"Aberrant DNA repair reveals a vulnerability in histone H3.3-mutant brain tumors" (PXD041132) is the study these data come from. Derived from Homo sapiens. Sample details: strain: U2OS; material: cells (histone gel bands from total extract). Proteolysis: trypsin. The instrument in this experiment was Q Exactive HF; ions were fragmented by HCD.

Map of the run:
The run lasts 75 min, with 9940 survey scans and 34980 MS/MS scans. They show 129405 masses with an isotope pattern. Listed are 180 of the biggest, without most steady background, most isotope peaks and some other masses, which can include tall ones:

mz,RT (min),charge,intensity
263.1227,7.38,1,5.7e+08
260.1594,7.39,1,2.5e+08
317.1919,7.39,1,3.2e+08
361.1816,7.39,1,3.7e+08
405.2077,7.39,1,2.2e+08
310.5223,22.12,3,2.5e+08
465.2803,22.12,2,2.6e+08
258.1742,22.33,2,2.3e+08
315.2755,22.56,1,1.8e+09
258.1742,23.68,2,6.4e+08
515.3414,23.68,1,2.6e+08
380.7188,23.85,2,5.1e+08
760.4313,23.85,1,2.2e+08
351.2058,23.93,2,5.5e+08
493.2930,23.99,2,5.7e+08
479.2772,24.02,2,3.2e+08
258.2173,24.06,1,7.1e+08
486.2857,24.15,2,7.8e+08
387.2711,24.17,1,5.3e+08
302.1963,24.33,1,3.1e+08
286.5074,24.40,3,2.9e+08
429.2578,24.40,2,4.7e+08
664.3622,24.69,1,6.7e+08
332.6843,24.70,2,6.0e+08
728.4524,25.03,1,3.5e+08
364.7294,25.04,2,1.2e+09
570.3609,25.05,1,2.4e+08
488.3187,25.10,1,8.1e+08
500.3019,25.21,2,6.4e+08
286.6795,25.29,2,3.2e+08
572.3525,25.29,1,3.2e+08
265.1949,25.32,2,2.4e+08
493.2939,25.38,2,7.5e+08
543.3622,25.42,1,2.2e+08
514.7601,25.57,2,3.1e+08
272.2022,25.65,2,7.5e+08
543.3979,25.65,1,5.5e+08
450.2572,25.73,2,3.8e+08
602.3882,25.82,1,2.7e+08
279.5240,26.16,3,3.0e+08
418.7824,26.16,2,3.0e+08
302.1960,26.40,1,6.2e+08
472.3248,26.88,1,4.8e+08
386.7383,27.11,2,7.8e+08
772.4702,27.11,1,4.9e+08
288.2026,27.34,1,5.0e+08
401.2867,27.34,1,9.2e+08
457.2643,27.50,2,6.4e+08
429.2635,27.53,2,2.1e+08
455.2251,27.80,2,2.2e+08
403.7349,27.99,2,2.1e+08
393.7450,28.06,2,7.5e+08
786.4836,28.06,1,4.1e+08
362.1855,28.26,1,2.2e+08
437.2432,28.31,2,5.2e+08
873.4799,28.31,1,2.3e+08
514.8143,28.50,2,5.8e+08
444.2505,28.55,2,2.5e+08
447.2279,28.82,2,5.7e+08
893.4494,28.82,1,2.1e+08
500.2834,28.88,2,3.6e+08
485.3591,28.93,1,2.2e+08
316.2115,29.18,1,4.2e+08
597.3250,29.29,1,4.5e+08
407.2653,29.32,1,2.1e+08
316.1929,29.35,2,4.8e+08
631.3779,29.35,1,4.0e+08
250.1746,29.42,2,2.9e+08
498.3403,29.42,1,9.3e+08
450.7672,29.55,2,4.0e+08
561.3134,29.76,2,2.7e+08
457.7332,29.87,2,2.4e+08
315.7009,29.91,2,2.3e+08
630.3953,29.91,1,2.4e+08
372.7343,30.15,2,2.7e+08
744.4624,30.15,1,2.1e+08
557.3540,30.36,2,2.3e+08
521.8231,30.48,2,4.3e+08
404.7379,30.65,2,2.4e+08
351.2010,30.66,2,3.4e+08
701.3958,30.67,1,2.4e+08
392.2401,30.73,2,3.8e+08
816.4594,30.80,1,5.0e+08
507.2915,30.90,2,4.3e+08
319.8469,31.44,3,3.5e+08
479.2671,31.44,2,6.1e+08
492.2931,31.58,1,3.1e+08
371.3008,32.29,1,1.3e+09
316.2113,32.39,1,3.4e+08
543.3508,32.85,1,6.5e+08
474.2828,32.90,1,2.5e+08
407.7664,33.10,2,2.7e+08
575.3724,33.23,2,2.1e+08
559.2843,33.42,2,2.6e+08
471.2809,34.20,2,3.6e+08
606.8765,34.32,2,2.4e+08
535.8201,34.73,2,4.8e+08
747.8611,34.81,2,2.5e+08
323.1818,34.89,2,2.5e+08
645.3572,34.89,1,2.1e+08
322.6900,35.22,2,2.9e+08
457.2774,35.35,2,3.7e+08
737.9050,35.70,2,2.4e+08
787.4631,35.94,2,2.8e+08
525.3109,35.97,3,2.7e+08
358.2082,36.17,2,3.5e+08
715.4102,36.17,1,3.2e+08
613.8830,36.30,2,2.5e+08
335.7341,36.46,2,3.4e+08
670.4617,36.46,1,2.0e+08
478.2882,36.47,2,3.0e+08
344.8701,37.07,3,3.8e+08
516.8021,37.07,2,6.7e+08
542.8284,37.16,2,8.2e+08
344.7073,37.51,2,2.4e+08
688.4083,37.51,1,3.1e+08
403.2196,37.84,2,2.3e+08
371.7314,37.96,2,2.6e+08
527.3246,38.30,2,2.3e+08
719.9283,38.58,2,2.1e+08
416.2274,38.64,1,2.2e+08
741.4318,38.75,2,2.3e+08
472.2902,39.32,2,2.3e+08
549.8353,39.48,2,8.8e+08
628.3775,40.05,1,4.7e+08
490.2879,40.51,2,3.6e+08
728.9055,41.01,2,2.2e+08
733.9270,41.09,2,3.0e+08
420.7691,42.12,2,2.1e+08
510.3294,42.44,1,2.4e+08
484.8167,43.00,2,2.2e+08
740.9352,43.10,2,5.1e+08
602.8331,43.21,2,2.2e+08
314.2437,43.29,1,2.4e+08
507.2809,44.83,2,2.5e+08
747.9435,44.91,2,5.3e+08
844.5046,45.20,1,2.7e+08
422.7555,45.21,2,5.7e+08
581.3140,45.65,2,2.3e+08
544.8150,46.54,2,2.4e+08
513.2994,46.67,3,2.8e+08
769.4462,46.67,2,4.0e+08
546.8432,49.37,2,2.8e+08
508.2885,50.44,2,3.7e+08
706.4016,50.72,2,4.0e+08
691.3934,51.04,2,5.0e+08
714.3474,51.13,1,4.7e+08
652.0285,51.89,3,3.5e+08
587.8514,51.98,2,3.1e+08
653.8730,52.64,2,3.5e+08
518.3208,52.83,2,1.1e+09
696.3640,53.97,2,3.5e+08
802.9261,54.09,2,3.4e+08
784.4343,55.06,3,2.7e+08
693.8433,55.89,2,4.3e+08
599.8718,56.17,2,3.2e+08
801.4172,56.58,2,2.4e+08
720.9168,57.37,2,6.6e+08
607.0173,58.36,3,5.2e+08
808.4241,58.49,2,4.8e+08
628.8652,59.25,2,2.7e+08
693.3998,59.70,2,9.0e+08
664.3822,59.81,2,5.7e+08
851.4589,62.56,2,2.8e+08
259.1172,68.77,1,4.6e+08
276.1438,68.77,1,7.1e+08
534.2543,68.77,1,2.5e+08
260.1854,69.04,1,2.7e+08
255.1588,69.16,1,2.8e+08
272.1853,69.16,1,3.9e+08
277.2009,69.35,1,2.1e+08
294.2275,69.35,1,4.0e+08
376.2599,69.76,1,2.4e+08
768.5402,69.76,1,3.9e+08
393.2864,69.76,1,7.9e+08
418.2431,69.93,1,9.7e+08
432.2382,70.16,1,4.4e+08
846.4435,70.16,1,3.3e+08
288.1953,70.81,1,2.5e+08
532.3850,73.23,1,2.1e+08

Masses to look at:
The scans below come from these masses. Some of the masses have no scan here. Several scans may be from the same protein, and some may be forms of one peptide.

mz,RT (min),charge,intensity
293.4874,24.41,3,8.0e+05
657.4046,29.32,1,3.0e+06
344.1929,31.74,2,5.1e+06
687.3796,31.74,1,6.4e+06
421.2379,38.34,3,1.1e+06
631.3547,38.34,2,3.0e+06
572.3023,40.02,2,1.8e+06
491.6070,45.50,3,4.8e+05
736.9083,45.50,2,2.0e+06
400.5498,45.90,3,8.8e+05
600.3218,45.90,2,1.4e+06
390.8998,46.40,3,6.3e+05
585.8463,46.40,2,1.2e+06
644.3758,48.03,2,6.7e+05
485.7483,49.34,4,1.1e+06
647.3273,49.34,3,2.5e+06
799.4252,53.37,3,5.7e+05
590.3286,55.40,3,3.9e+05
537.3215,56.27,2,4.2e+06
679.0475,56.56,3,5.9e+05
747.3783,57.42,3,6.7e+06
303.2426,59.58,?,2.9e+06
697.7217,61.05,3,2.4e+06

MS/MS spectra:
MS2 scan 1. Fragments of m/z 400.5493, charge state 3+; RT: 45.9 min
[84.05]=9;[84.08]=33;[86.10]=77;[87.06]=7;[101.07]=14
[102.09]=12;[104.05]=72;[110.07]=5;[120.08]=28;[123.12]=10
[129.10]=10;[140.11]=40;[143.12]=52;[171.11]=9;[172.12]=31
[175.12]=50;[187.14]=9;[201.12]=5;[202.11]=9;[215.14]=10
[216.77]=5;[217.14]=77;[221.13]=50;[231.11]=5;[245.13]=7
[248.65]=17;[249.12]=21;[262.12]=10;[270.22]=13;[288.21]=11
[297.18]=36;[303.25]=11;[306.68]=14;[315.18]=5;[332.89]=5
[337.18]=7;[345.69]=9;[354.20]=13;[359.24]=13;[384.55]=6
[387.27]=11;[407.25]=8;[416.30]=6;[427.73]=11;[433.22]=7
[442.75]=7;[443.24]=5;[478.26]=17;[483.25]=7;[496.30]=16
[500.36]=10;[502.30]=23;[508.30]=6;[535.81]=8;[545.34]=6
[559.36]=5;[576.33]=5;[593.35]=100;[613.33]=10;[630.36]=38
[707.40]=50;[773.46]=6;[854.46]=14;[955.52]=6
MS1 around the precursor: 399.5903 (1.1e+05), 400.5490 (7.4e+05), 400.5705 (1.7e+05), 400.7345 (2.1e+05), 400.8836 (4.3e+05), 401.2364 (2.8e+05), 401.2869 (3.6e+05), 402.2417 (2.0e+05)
Call: MLTFNPHK[Propionyl]R
Match probability: 0.90
From: Mitogen-activated protein kinase 1 (MAPK1, P28482) (or a close relative)
Ion assignments: 86.10 (Imm-L/I), 87.06 (Imm-N), 104.05 (Imm-M), 110.07 (Imm-H), 120.08 (Imm-F), 175.12 (y1+), 187.14 (int. LT-CO), 215.14 (int. LT), 217.14 (a2+), 221.13 (int. TF-CO), 231.11 (int. TF-H2O), 245.13 (b2+), 248.65 (y3++), 249.12 (int. TF), 262.12 (int. FN), 297.18 (y4++), 345.69 (y5-NH3++), 354.20 (y5++), 359.24 (y2+), 427.73 (y6++), 478.26 (y7++), 496.30 (y3+), 576.33 (y4-NH3+), 593.35 (y4+), 707.40 (y5+), 854.46 (y6+), 955.52 (y7+)

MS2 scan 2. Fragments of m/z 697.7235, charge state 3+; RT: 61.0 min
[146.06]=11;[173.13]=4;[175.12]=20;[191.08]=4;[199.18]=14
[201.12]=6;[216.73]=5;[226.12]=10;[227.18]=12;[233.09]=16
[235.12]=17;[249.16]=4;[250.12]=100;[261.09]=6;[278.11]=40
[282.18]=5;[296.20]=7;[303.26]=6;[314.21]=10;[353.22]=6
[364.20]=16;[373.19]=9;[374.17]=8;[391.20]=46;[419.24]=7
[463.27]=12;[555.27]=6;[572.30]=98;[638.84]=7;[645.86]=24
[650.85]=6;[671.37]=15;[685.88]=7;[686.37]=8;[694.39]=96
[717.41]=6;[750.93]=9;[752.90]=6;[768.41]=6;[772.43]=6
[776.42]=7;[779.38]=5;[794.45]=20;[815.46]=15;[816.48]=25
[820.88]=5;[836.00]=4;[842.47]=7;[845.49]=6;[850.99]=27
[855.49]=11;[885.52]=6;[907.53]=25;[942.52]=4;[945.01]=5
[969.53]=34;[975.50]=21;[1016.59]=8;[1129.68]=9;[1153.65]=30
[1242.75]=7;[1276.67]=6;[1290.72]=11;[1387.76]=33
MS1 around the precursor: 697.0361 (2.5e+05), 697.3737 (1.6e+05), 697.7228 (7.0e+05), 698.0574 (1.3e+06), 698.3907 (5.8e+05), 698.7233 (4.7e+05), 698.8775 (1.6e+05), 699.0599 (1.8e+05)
Call: NYLLSLPHK[Propionyl]NK[Propionyl]VPWNR
Match probability: 0.90
From: Mitogen-activated protein kinase 1 (MAPK1, P28482)
Ion assignments: 173.13 (int. LS-CO), 175.12 (y1+), 199.18 (int. LL-CO), 201.12 (int. LS), 227.18 (int. LL), 235.12 (int. PH), 250.12 (a2+), 261.09 (b2-NH3+), 278.11 (b2+), 296.20 (int. LLS-H2O), 314.21 (int. LLS), 373.19 (b3-H2O+), 374.17 (b3-NH3+), 391.20 (b3+), 419.24 (int. PHK[Propionyl]), 555.27 (y4-NH3+), 572.30 (y4+), 645.86 (y9++), 671.37 (y5+), 685.88 (y10-NH3++), 686.37 (y10-NH3++ isotope), 694.39 (y10++), 717.41 (int. PHK[Propionyl]NK[Propionyl]), 750.93 (y11++), 794.45 (y12++), 816.48 (int. PHK[Propionyl]NK[Propionyl]V), 842.47 (y13-NH3++), 850.99 (y13++), 855.49 (y6+), 907.53 (y14++), 969.53 (y7+), 1153.65 (y8+), 1290.72 (y9+), 1387.76 (y10+)

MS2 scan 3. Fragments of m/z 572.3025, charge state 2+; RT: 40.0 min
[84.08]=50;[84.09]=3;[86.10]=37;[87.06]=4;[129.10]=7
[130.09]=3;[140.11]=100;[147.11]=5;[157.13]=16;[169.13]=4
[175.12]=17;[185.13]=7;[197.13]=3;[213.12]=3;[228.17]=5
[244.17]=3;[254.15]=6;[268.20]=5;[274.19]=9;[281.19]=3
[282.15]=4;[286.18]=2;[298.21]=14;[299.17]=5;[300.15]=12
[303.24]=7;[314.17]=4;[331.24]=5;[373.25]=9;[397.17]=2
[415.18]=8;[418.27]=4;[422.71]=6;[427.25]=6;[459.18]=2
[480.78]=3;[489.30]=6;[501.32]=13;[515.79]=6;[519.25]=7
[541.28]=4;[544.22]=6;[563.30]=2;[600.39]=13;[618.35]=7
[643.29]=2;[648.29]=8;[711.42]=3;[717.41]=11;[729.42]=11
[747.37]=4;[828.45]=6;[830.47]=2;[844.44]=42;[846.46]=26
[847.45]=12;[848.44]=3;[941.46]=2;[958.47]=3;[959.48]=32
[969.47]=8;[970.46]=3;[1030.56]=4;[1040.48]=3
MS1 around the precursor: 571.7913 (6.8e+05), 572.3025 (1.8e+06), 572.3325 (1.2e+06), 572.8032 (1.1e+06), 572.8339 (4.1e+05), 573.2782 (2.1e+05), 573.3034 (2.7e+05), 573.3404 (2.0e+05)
Call: K[Propionyl]DDEVQVVR
Match probability: 0.80
Could also be: [Propionyl]-KDDEVQVVR, probability 0.10
From: Large ribosomal subunit protein uL24 (RPL26, P61254) (or a close relative)
Ion assignments for the leading candidate: 157.13 (a1+), 175.12 (y1+), 274.19 (y2+), 282.15 (b2-H2O+), 300.15 (b2+), 373.25 (y3+), 397.17 (b3-H2O+), 415.18 (b3+), 501.32 (y4+), 544.22 (b4+), 563.30 (precursor-H2O++), 600.39 (y5+), 643.29 (b5+), 711.42 (y6-H2O+), 729.42 (y6+), 844.44 (y7+), 941.46 (y8-H2O+), 959.48 (y8+)

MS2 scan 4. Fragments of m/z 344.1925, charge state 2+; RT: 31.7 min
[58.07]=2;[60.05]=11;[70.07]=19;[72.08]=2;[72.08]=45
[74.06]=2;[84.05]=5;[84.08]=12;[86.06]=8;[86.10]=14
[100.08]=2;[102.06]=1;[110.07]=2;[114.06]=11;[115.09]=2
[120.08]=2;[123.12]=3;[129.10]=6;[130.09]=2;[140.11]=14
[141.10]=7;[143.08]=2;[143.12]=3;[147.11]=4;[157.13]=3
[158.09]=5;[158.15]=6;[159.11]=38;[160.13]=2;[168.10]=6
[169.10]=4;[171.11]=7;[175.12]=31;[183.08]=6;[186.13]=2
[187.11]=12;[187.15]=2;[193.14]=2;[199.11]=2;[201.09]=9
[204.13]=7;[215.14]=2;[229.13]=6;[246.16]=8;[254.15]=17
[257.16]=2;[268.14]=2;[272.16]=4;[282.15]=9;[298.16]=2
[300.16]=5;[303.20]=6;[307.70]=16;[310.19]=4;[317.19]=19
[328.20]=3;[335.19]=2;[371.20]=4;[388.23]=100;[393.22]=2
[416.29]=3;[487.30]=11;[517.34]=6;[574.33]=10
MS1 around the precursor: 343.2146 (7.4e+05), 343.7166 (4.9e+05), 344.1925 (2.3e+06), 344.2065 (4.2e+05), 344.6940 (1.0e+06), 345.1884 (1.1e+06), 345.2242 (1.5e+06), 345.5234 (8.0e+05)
Call: [Acetyl]-ASVAAAR
Match probability: 0.99
From: tRNA dimethylallyltransferase (TRIT1, Q9H3H1)
Ion assignments: 60.05 (Imm-S), 72.08 (Imm-V), 86.06 (a1+), 114.06 (b1+), 115.09 (int. AA-CO), 143.08 (int. AA), 143.12 (int. VA-CO), 158.09 (y1-NH3+), 159.11 (int. SV-CO), 169.10 (int. SV-H2O), 171.11 (int. VA), 175.12 (y1+), 183.08 (b2-H2O+), 187.11 (int. SV), 201.09 (b2+), 229.13 (y2-NH3+), 246.16 (y2+), 272.16 (a3+), 282.15 (b3-H2O+), 300.16 (b3+), 317.19 (y3+), 335.19 (precursor-H2O++), 388.23 (y4+), 487.30 (y5+), 574.33 (y6+)

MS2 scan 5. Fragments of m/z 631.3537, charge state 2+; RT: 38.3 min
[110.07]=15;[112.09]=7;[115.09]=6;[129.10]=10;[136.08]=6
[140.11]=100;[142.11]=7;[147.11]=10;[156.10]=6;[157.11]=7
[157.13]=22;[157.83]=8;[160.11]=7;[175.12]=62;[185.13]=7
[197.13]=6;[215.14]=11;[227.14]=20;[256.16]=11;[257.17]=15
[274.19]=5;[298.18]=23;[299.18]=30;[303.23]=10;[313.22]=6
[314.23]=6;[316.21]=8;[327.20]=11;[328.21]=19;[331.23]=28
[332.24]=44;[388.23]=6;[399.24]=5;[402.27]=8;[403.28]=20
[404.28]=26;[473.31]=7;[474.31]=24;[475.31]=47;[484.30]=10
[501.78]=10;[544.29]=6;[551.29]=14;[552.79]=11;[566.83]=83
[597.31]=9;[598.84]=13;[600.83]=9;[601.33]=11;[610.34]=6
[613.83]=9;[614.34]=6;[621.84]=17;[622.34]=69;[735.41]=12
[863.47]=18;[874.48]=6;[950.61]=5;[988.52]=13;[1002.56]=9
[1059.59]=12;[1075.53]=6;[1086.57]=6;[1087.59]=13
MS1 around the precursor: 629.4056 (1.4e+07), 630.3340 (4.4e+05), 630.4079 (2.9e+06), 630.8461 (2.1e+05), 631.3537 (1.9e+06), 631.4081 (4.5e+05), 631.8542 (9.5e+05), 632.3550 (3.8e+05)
Call: ELRQK[Propionyl]YNVR
Match probability: 0.90
From: Large ribosomal subunit protein uL24 (RPL26, P61254) (or a close relative)
Ion assignments: 112.09 (Imm-R-NH3), 136.08 (Imm-Y), 157.11 (y1-H2O+), 175.12 (y1+), 215.14 (a2+), 274.19 (y2+), 388.23 (y3+), 399.24 (b3+), 501.78 (y7-NH3++), 551.29 (y4+), 566.83 (y8++), 622.34 (precursor-H2O++), 735.41 (y5+), 863.47 (y6+), 874.48 (b6+), 988.52 (b7+), 1002.56 (y7-NH3+), 1059.59 (a8+), 1087.59 (b8+)

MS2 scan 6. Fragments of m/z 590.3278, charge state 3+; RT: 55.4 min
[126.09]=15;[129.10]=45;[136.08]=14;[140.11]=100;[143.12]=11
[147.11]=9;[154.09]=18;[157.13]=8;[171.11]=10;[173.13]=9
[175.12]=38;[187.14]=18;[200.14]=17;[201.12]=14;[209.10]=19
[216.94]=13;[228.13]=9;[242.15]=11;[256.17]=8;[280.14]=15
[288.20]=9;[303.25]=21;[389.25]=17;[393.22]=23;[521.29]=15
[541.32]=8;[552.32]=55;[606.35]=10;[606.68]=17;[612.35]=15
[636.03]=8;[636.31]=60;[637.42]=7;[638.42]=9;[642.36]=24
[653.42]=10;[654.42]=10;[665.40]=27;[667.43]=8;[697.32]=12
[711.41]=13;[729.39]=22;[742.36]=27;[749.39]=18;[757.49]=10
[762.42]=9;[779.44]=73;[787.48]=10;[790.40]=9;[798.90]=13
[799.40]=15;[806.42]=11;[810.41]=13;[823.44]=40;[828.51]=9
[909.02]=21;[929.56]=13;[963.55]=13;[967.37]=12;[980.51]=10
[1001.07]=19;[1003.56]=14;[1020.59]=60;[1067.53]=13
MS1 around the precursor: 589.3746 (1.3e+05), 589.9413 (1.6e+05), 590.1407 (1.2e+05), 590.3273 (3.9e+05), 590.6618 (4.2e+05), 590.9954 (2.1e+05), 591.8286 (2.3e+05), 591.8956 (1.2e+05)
Call: HAALQDIGK[Propionyl]NIYTIR
Match probability: 0.90
From: RNA-binding protein NOB1 (NOB1, Q9ULX3)
Ion assignments: 136.08 (Imm-Y), 175.12 (y1+), 209.10 (b2+), 256.17 (int. AAL), 280.14 (b3+), 288.20 (y2+), 389.25 (y3+), 393.22 (b4+), 521.29 (b5+), 552.32 (y4+), 636.31 (b6+), 665.40 (y5+), 749.39 (b7+), 762.42 (y6-NH3+), 779.44 (y6+), 806.42 (b8+), 963.55 (y7+), 1003.56 (y8-NH3+), 1020.59 (y8+)

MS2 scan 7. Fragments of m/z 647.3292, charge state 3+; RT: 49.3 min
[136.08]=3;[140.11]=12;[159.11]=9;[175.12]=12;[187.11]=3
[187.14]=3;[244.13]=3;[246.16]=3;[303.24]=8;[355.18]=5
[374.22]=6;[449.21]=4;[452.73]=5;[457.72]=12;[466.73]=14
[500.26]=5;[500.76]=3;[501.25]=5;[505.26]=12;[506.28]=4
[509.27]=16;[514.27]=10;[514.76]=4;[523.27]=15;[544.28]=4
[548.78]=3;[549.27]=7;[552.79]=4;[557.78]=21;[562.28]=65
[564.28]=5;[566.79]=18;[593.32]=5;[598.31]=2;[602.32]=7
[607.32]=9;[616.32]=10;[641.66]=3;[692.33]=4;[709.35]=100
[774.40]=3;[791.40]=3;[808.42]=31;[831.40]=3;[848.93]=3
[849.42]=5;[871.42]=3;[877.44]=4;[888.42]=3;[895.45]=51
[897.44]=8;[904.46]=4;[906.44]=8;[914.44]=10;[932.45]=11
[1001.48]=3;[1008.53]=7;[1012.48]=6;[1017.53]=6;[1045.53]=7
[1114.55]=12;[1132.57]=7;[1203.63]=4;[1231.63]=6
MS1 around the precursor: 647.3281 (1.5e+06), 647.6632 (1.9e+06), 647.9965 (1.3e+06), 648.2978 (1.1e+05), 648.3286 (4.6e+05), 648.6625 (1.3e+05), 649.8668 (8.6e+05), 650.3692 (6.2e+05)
Call: KDDRTGTGTLSVFGMQAR
Match probability: 0.99
From: Thymidylate synthase (TYMS, P04818)
Ion assignments: 159.11 (int. SV-CO), 175.12 (y1+), 187.11 (int. SV), 244.13 (b2+), 246.16 (y2+), 355.18 (y6++), 374.22 (y3+), 457.72 (b9-H2O++), 466.73 (b9++), 505.26 (y4+), 514.27 (b10-H2O++), 514.76 (b10-NH3++), 523.27 (b10++), 557.78 (b11-H2O++), 562.28 (y5+), 566.79 (b11++), 607.32 (b12-H2O++), 616.32 (b12++), 641.66 (precursor-NH3+++), 692.33 (y6-NH3+), 709.35 (y6+), 808.42 (y7+), 831.40 (b8+), 848.93 (y16++), 877.44 (y8-H2O+), 895.45 (y8+), 897.44 (y17-H2O++), 904.46 (a9+), 906.44 (y17++), 914.44 (b9-H2O+), 932.45 (b9+), 1008.53 (y9+), 1017.53 (a10+), 1045.53 (b10+), 1114.55 (b11-H2O+), 1132.57 (b11+), 1231.63 (b12+)

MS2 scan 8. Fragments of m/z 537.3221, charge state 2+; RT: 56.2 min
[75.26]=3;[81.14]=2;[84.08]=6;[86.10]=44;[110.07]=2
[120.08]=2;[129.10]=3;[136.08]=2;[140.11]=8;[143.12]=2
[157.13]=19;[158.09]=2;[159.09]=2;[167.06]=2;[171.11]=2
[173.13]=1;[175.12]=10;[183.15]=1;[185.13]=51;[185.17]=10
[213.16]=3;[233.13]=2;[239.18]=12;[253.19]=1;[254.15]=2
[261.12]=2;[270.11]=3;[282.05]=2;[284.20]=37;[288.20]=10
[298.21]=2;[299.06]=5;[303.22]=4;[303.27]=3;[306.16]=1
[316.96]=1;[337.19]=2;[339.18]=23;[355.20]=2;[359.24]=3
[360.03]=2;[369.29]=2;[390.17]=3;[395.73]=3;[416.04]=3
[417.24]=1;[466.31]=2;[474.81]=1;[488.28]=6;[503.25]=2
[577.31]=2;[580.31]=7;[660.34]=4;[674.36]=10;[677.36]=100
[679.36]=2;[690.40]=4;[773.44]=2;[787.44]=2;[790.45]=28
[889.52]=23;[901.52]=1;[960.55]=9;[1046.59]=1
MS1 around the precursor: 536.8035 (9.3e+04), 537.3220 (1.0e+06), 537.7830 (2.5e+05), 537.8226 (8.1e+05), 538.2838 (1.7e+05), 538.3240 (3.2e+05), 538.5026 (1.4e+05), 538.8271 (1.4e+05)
Call: LAVLPYELR
Match probability: 0.99
From: RNA-binding protein NOB1 (NOB1, Q9ULX3)
Ion assignments: 86.10 (Imm-L/I), 136.08 (Imm-Y), 143.12 (int. AV-CO), 157.13 (a2+), 158.09 (y1-NH3+), 171.11 (int. AV), 175.12 (y1+), 185.13 (b2+), 185.17 (int. VL-CO), 213.16 (int. VL), 233.13 (int. PY-CO), 261.12 (int. PY), 284.20 (b3+), 288.20 (y2+), 339.18 (y5++), 390.17 (int. PYE), 395.73 (y6++), 417.24 (y3+), 580.31 (y4+), 660.34 (y5-NH3+), 677.36 (y5+), 790.45 (y6+), 889.52 (y7+), 960.55 (y8+)

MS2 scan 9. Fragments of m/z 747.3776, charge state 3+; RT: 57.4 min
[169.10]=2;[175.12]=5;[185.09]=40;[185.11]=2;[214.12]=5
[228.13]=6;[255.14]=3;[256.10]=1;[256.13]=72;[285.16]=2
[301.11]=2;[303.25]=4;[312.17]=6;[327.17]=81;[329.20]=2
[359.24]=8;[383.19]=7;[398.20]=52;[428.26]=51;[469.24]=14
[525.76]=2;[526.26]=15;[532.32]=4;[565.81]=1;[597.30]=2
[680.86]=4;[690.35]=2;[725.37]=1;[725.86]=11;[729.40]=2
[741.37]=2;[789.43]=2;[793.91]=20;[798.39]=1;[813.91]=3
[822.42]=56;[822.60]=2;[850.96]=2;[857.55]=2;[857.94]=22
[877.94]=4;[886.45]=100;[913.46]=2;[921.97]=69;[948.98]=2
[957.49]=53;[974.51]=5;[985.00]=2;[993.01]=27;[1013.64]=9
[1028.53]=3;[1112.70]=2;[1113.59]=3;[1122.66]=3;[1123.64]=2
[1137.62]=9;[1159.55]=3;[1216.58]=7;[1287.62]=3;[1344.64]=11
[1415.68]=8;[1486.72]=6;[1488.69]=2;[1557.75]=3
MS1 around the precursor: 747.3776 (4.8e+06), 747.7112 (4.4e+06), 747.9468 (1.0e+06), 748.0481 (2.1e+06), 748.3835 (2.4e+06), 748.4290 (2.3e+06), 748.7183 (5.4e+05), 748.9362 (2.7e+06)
Call: [Acetyl]-AAAAAAGAGPEMVRGQVFDVGPR
Match probability: 0.99
From: Mitogen-activated protein kinase 1 (MAPK1, P28482)
Ion assignments: 175.12 (y1+), 185.09 (b2+), 214.12 (int. AAA), 228.13 (a3+), 255.14 (y2-NH3+), 256.13 (b3+), 285.16 (int. GQV), 312.17 (y3-NH3+), 327.17 (b4+), 329.20 (y3+), 398.20 (b5+), 428.26 (y4+), 469.24 (b6+), 526.26 (b7+), 565.81 (y10++), 597.30 (b8+), 680.86 (y12++), 690.35 (y6+), 741.37 (precursor-H2O+++), 789.43 (y7+), 793.91 (y14++), 813.91 (y15-NH3++), 822.42 (y15++), 857.94 (y16++), 877.94 (y17-NH3++), 886.45 (y17++), 913.46 (y18-NH3++), 921.97 (y18++), 948.98 (y19-NH3++), 957.49 (y19++), 974.51 (y9+), 993.01 (y20++), 1028.53 (y21++)

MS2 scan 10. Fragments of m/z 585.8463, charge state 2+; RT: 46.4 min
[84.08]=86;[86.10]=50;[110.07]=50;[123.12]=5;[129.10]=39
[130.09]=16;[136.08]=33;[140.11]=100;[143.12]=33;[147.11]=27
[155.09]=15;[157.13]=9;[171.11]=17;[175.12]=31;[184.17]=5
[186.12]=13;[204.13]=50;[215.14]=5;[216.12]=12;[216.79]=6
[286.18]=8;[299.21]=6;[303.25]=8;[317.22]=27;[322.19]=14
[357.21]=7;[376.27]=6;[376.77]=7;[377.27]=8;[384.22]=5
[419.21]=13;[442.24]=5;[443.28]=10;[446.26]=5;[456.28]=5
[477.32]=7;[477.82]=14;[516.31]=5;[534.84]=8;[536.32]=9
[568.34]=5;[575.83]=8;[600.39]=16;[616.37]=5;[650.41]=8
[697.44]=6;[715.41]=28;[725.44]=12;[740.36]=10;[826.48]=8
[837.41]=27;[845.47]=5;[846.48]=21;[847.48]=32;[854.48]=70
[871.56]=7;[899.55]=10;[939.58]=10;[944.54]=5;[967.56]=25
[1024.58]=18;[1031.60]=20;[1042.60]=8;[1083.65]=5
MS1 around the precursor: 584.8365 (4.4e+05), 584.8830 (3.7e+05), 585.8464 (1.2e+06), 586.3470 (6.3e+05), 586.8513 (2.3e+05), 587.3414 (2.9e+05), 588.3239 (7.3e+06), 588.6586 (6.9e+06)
Call: VADRLGLELGK
Match probability: 0.99
From: Ribose-phosphate pyrophosphokinase 2 (PRPS2, P11908)
Ion assignments: 84.08 (Imm-K-NH3), 86.10 (Imm-L/I), 129.10 (y1-H2O+), 130.09 (y1-NH3+), 143.12 (a2+), 147.11 (y1+), 171.11 (b2+), 186.12 (y2-H2O+), 204.13 (y2+), 299.21 (y3-H2O+), 317.22 (y3+), 442.24 (b4+), 443.28 (y8++), 446.26 (y4+), 536.32 (y10++), 616.37 (y6+), 697.44 (a7+), 725.44 (b7+), 826.48 (a8+), 854.48 (b8+), 967.56 (b9+), 1024.58 (b10+)

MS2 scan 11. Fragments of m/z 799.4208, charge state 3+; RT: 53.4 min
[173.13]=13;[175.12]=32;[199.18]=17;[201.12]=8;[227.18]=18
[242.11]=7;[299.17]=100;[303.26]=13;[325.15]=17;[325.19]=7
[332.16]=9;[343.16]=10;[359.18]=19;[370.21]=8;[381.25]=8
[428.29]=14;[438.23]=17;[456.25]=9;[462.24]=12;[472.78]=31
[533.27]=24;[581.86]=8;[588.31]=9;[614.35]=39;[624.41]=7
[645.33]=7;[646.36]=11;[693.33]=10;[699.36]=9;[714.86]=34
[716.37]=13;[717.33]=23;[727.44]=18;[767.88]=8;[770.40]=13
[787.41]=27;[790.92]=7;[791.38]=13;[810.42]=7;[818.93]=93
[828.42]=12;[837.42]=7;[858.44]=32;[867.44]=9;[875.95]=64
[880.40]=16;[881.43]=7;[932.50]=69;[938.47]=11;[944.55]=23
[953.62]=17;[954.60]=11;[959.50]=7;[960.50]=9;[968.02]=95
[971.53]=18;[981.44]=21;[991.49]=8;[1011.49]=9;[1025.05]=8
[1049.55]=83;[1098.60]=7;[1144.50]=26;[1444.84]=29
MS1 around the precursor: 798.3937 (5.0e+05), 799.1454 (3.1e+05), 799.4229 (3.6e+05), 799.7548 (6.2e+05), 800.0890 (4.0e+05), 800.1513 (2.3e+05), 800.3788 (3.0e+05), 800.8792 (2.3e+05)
Call: GGK[Propionyl]YAINPHLTEDQRFPQLR
Match probability: 0.40
Could also be: anything else, probability 0.60
From: RNA-binding protein NOB1 (NOB1, Q9ULX3), if the peptide is right
Ion assignments: 175.12 (y1+), 299.17 (b3+), 325.19 (int. INP), 462.24 (b4+), 472.78 (y7++), 533.27 (b5+), 645.33 (y10++), 646.36 (b6+), 770.40 (y12++), 810.42 (y13-NH3++), 818.93 (y13++), 867.44 (y14-NH3++), 875.95 (y14++), 932.50 (y15++), 944.55 (y7+), 959.50 (y16-NH3++), 968.02 (y16++), 1049.55 (y17++)

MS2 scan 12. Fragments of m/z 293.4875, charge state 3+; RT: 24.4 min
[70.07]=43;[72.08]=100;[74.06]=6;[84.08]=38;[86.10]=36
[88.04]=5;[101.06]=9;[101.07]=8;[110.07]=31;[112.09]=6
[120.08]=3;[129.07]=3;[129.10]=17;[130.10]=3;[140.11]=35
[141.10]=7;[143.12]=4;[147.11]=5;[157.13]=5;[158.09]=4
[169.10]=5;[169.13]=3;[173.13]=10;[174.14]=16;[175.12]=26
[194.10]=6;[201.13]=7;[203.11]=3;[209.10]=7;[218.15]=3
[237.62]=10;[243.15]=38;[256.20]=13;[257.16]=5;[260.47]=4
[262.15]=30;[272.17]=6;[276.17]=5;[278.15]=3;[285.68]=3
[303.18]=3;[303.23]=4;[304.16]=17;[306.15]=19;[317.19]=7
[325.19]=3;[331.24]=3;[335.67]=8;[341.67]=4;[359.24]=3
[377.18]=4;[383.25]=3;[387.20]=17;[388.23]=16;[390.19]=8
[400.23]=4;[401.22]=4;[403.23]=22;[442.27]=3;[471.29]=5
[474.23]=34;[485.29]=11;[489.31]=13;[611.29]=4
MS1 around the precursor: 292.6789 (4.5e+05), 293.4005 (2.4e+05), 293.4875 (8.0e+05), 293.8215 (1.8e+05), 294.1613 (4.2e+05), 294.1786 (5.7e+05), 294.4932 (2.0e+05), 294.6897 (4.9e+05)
Call: VPAHPDSR
Match probability: 0.99
From: Probable cytosolic iron-sulfur protein assembly protein CIAO1 (CIAO1, O76071)
Ion assignments: 70.07 (Imm-P), 72.08 (Imm-V), 88.04 (Imm-D), 110.07 (Imm-H), 112.09 (Imm-R-NH3), 141.10 (int. PA-CO), 158.09 (y1-NH3+), 169.10 (int. PA), 169.13 (a2+), 175.12 (y1+), 209.10 (int. AH), 237.62 (y4++), 260.47 (y7+++), 262.15 (y2+), 306.15 (y5++), 341.67 (y6++), 377.18 (y3+), 390.19 (y7++), 474.23 (y4+), 611.29 (y5+)

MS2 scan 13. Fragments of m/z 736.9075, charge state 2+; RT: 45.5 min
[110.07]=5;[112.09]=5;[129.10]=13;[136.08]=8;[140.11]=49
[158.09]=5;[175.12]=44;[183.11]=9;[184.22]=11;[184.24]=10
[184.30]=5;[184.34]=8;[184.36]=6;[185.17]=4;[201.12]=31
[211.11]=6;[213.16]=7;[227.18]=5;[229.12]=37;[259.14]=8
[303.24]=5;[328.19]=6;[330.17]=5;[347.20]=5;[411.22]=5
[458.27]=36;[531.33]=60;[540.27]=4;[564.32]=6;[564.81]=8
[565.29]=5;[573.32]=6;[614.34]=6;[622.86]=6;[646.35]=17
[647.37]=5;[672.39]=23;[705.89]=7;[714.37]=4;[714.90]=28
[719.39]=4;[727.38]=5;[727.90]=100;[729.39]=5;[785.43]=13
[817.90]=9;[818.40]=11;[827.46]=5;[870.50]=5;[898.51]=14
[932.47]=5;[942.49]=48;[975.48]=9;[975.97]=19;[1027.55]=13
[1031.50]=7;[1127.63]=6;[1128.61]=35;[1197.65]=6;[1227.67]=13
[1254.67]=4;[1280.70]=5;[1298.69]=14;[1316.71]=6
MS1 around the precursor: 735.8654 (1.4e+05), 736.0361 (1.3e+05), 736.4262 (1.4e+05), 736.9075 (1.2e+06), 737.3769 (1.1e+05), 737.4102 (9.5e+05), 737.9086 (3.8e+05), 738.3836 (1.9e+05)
Call: EVVTEIRDK[Propionyl]ATR
Match probability: 0.90
From: RNA-binding protein NOB1 (NOB1, Q9ULX3)
Ion assignments: 112.09 (Imm-R-NH3), 158.09 (y1-NH3+), 175.12 (y1+), 201.12 (a2+), 211.11 (b2-H2O+), 229.12 (b2+), 259.14 (y2-NH3+), 328.19 (b3+), 347.20 (y3+), 411.22 (b4-H2O+), 458.27 (y7++), 531.33 (y4+), 540.27 (b5-H2O+), 564.32 (y9-H2O++), 573.32 (y9++), 614.34 (y10-NH3++), 622.86 (y10++), 646.35 (y5+), 672.39 (y11++), 727.90 (precursor-H2O++), 785.43 (y6-NH3+), 827.46 (b7+), 898.51 (y7-NH3+), 942.49 (b8+), 1027.55 (y8-NH3+), 1128.61 (y9-NH3+), 1197.65 (b10+), 1227.67 (y10-NH3+), 1280.70 (b11-H2O+), 1298.69 (b11+)

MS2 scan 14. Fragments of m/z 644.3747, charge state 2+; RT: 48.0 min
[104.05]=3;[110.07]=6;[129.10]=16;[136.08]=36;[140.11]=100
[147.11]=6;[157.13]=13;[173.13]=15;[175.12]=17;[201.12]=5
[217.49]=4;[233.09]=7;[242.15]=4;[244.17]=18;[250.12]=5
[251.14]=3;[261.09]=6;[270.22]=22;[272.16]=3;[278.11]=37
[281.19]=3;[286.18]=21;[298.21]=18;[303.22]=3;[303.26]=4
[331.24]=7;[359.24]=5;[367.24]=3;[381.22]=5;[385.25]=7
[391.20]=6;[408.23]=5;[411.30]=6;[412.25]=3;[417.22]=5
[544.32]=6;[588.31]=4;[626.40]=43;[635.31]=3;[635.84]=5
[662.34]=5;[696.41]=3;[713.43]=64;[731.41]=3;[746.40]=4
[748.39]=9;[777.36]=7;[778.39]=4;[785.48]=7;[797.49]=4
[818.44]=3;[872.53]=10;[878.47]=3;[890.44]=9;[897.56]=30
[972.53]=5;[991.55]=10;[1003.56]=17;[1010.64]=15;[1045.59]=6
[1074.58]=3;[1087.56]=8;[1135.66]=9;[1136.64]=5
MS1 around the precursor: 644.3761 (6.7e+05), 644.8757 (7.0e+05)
Call: YNLK[Propionyl]SPAVK[Propionyl]R
Match probability: 0.90
From: Ubiquitin-conjugating enzyme E2 J1 (UBE2J1, Q9Y385)
Ion assignments: 136.08 (Imm-Y), 175.12 (y1+), 250.12 (a2+), 261.09 (b2-NH3+), 278.11 (b2+), 359.24 (y2+), 367.24 (int. LK[Propionyl]S-H2O), 385.25 (int. LK[Propionyl]S), 391.20 (b3+), 412.25 (int. NLK[Propionyl]), 626.40 (y5+), 696.41 (y6-NH3+), 713.43 (y6+), 897.56 (y7+), 1010.64 (y8+)

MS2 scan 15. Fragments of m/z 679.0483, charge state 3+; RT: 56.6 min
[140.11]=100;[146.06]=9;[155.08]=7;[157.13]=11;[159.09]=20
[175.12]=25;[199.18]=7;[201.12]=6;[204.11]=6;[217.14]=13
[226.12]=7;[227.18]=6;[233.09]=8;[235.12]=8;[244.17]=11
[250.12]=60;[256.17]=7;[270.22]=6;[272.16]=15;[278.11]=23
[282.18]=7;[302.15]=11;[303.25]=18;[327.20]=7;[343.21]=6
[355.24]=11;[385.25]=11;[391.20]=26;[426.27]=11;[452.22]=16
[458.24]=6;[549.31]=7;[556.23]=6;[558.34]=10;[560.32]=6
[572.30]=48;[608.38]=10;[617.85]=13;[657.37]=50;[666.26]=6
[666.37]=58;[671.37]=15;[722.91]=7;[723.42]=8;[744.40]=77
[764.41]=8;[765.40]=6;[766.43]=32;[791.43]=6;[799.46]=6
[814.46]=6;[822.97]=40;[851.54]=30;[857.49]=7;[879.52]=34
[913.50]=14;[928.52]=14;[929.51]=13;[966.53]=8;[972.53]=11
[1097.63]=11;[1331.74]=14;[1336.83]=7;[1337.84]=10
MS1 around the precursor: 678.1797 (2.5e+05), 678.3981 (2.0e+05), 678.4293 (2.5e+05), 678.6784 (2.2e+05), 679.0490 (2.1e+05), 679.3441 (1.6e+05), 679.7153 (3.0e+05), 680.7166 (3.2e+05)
Relative to scan 2, this peptide measures about 56.03 Da lighter. Recurring here: scan 2's b2+, b3+, y1+, y4+ and y5+. Shifted by that mass, divided by the ion's charge: that scan's y6+ to 799.46, y7+ to 913.50, y8+ to 1097.63, y9++ to 617.85, y10+ to 1331.74.
Call: NYLLSLPHK[Propionyl]NKVPWNR
Match probability: 0.90
From: Mitogen-activated protein kinase 1 (MAPK1, P28482)
Ion assignments: 159.09 (Imm-W), 175.12 (y1+), 199.18 (int. LL-CO), 201.12 (int. LS), 227.18 (int. LL), 235.12 (int. PH), 250.12 (a2+), 278.11 (b2+), 391.20 (b3+), 572.30 (y4+), 617.85 (y9++), 666.37 (y10++), 671.37 (y5+), 722.91 (y11++), 723.42 (b12-H2O++), 766.43 (y12++), 799.46 (y6+), 814.46 (y13-NH3++), 822.97 (y13++), 879.52 (y14++), 913.50 (y7+), 1097.63 (y8+), 1331.74 (y10+)

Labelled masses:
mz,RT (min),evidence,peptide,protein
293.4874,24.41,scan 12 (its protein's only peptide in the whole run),VPAHPDSR,CIAO1 (rests on one peptide)
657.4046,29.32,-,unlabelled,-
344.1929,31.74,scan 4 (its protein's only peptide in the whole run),[Acetyl]-ASVAAAR,TRIT1 (rests on one peptide)
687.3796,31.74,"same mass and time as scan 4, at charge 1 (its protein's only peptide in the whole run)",[Acetyl]-ASVAAAR,TRIT1 (rests on one peptide)
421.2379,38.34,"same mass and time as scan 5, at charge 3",ELRQK[Propionyl]YNVR,RPL26 (or a close relative)
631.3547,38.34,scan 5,ELRQK[Propionyl]YNVR,RPL26 (or a close relative)
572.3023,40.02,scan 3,K[Propionyl]DDEVQVVR (site uncertain),RPL26 (or a close relative)
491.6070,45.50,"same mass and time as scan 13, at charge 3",EVVTEIRDK[Propionyl]ATR,NOB1
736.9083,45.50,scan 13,EVVTEIRDK[Propionyl]ATR,NOB1
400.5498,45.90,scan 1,MLTFNPHK[Propionyl]R,MAPK1 (or a close relative)
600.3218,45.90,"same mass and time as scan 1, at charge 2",MLTFNPHK[Propionyl]R,MAPK1 (or a close relative)
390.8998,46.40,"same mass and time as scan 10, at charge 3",VADRLGLELGK,PRPS2
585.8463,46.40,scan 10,VADRLGLELGK,PRPS2
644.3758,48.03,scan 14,YNLK[Propionyl]SPAVK[Propionyl]R,UBE2J1
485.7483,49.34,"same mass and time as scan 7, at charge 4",KDDRTGTGTLSVFGMQAR,TYMS
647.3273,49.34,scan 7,KDDRTGTGTLSVFGMQAR,TYMS
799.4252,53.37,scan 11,GGK[Propionyl]YAINPHLTEDQRFPQLR (only a guess),"NOB1, if the peptide is right"
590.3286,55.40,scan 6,HAALQDIGK[Propionyl]NIYTIR,NOB1
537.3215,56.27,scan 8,LAVLPYELR,NOB1
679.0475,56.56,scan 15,NYLLSLPHK[Propionyl]NKVPWNR,MAPK1
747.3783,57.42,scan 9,[Acetyl]-AAAAAAGAGPEMVRGQVFDVGPR,MAPK1
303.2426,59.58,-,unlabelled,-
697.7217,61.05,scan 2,NYLLSLPHK[Propionyl]NK[Propionyl]VPWNR,MAPK1

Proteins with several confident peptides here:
- Scans 1, 2, 9 and 15: 3 peptides of Mitogen-activated protein kinase 1 (MAPK1, P28482). These scans cover residues 2-24, 262-277 and 293-301 of its 360 residues. 1 of the peptides could also come from a close relative.
- Scans 3 and 5: 2 peptides of Large ribosomal subunit protein uL24 (RPL26, P61254). These scans cover residues 37-45 and 51-59 of its 145 residues. Each could also come from a close relative.
- Scans 6, 8 and 13: 3 peptides of RNA-binding protein NOB1 (NOB1, Q9ULX3). These scans cover residues 17-43 and 46-54 of its 412 residues. Scan 11 may belong here too.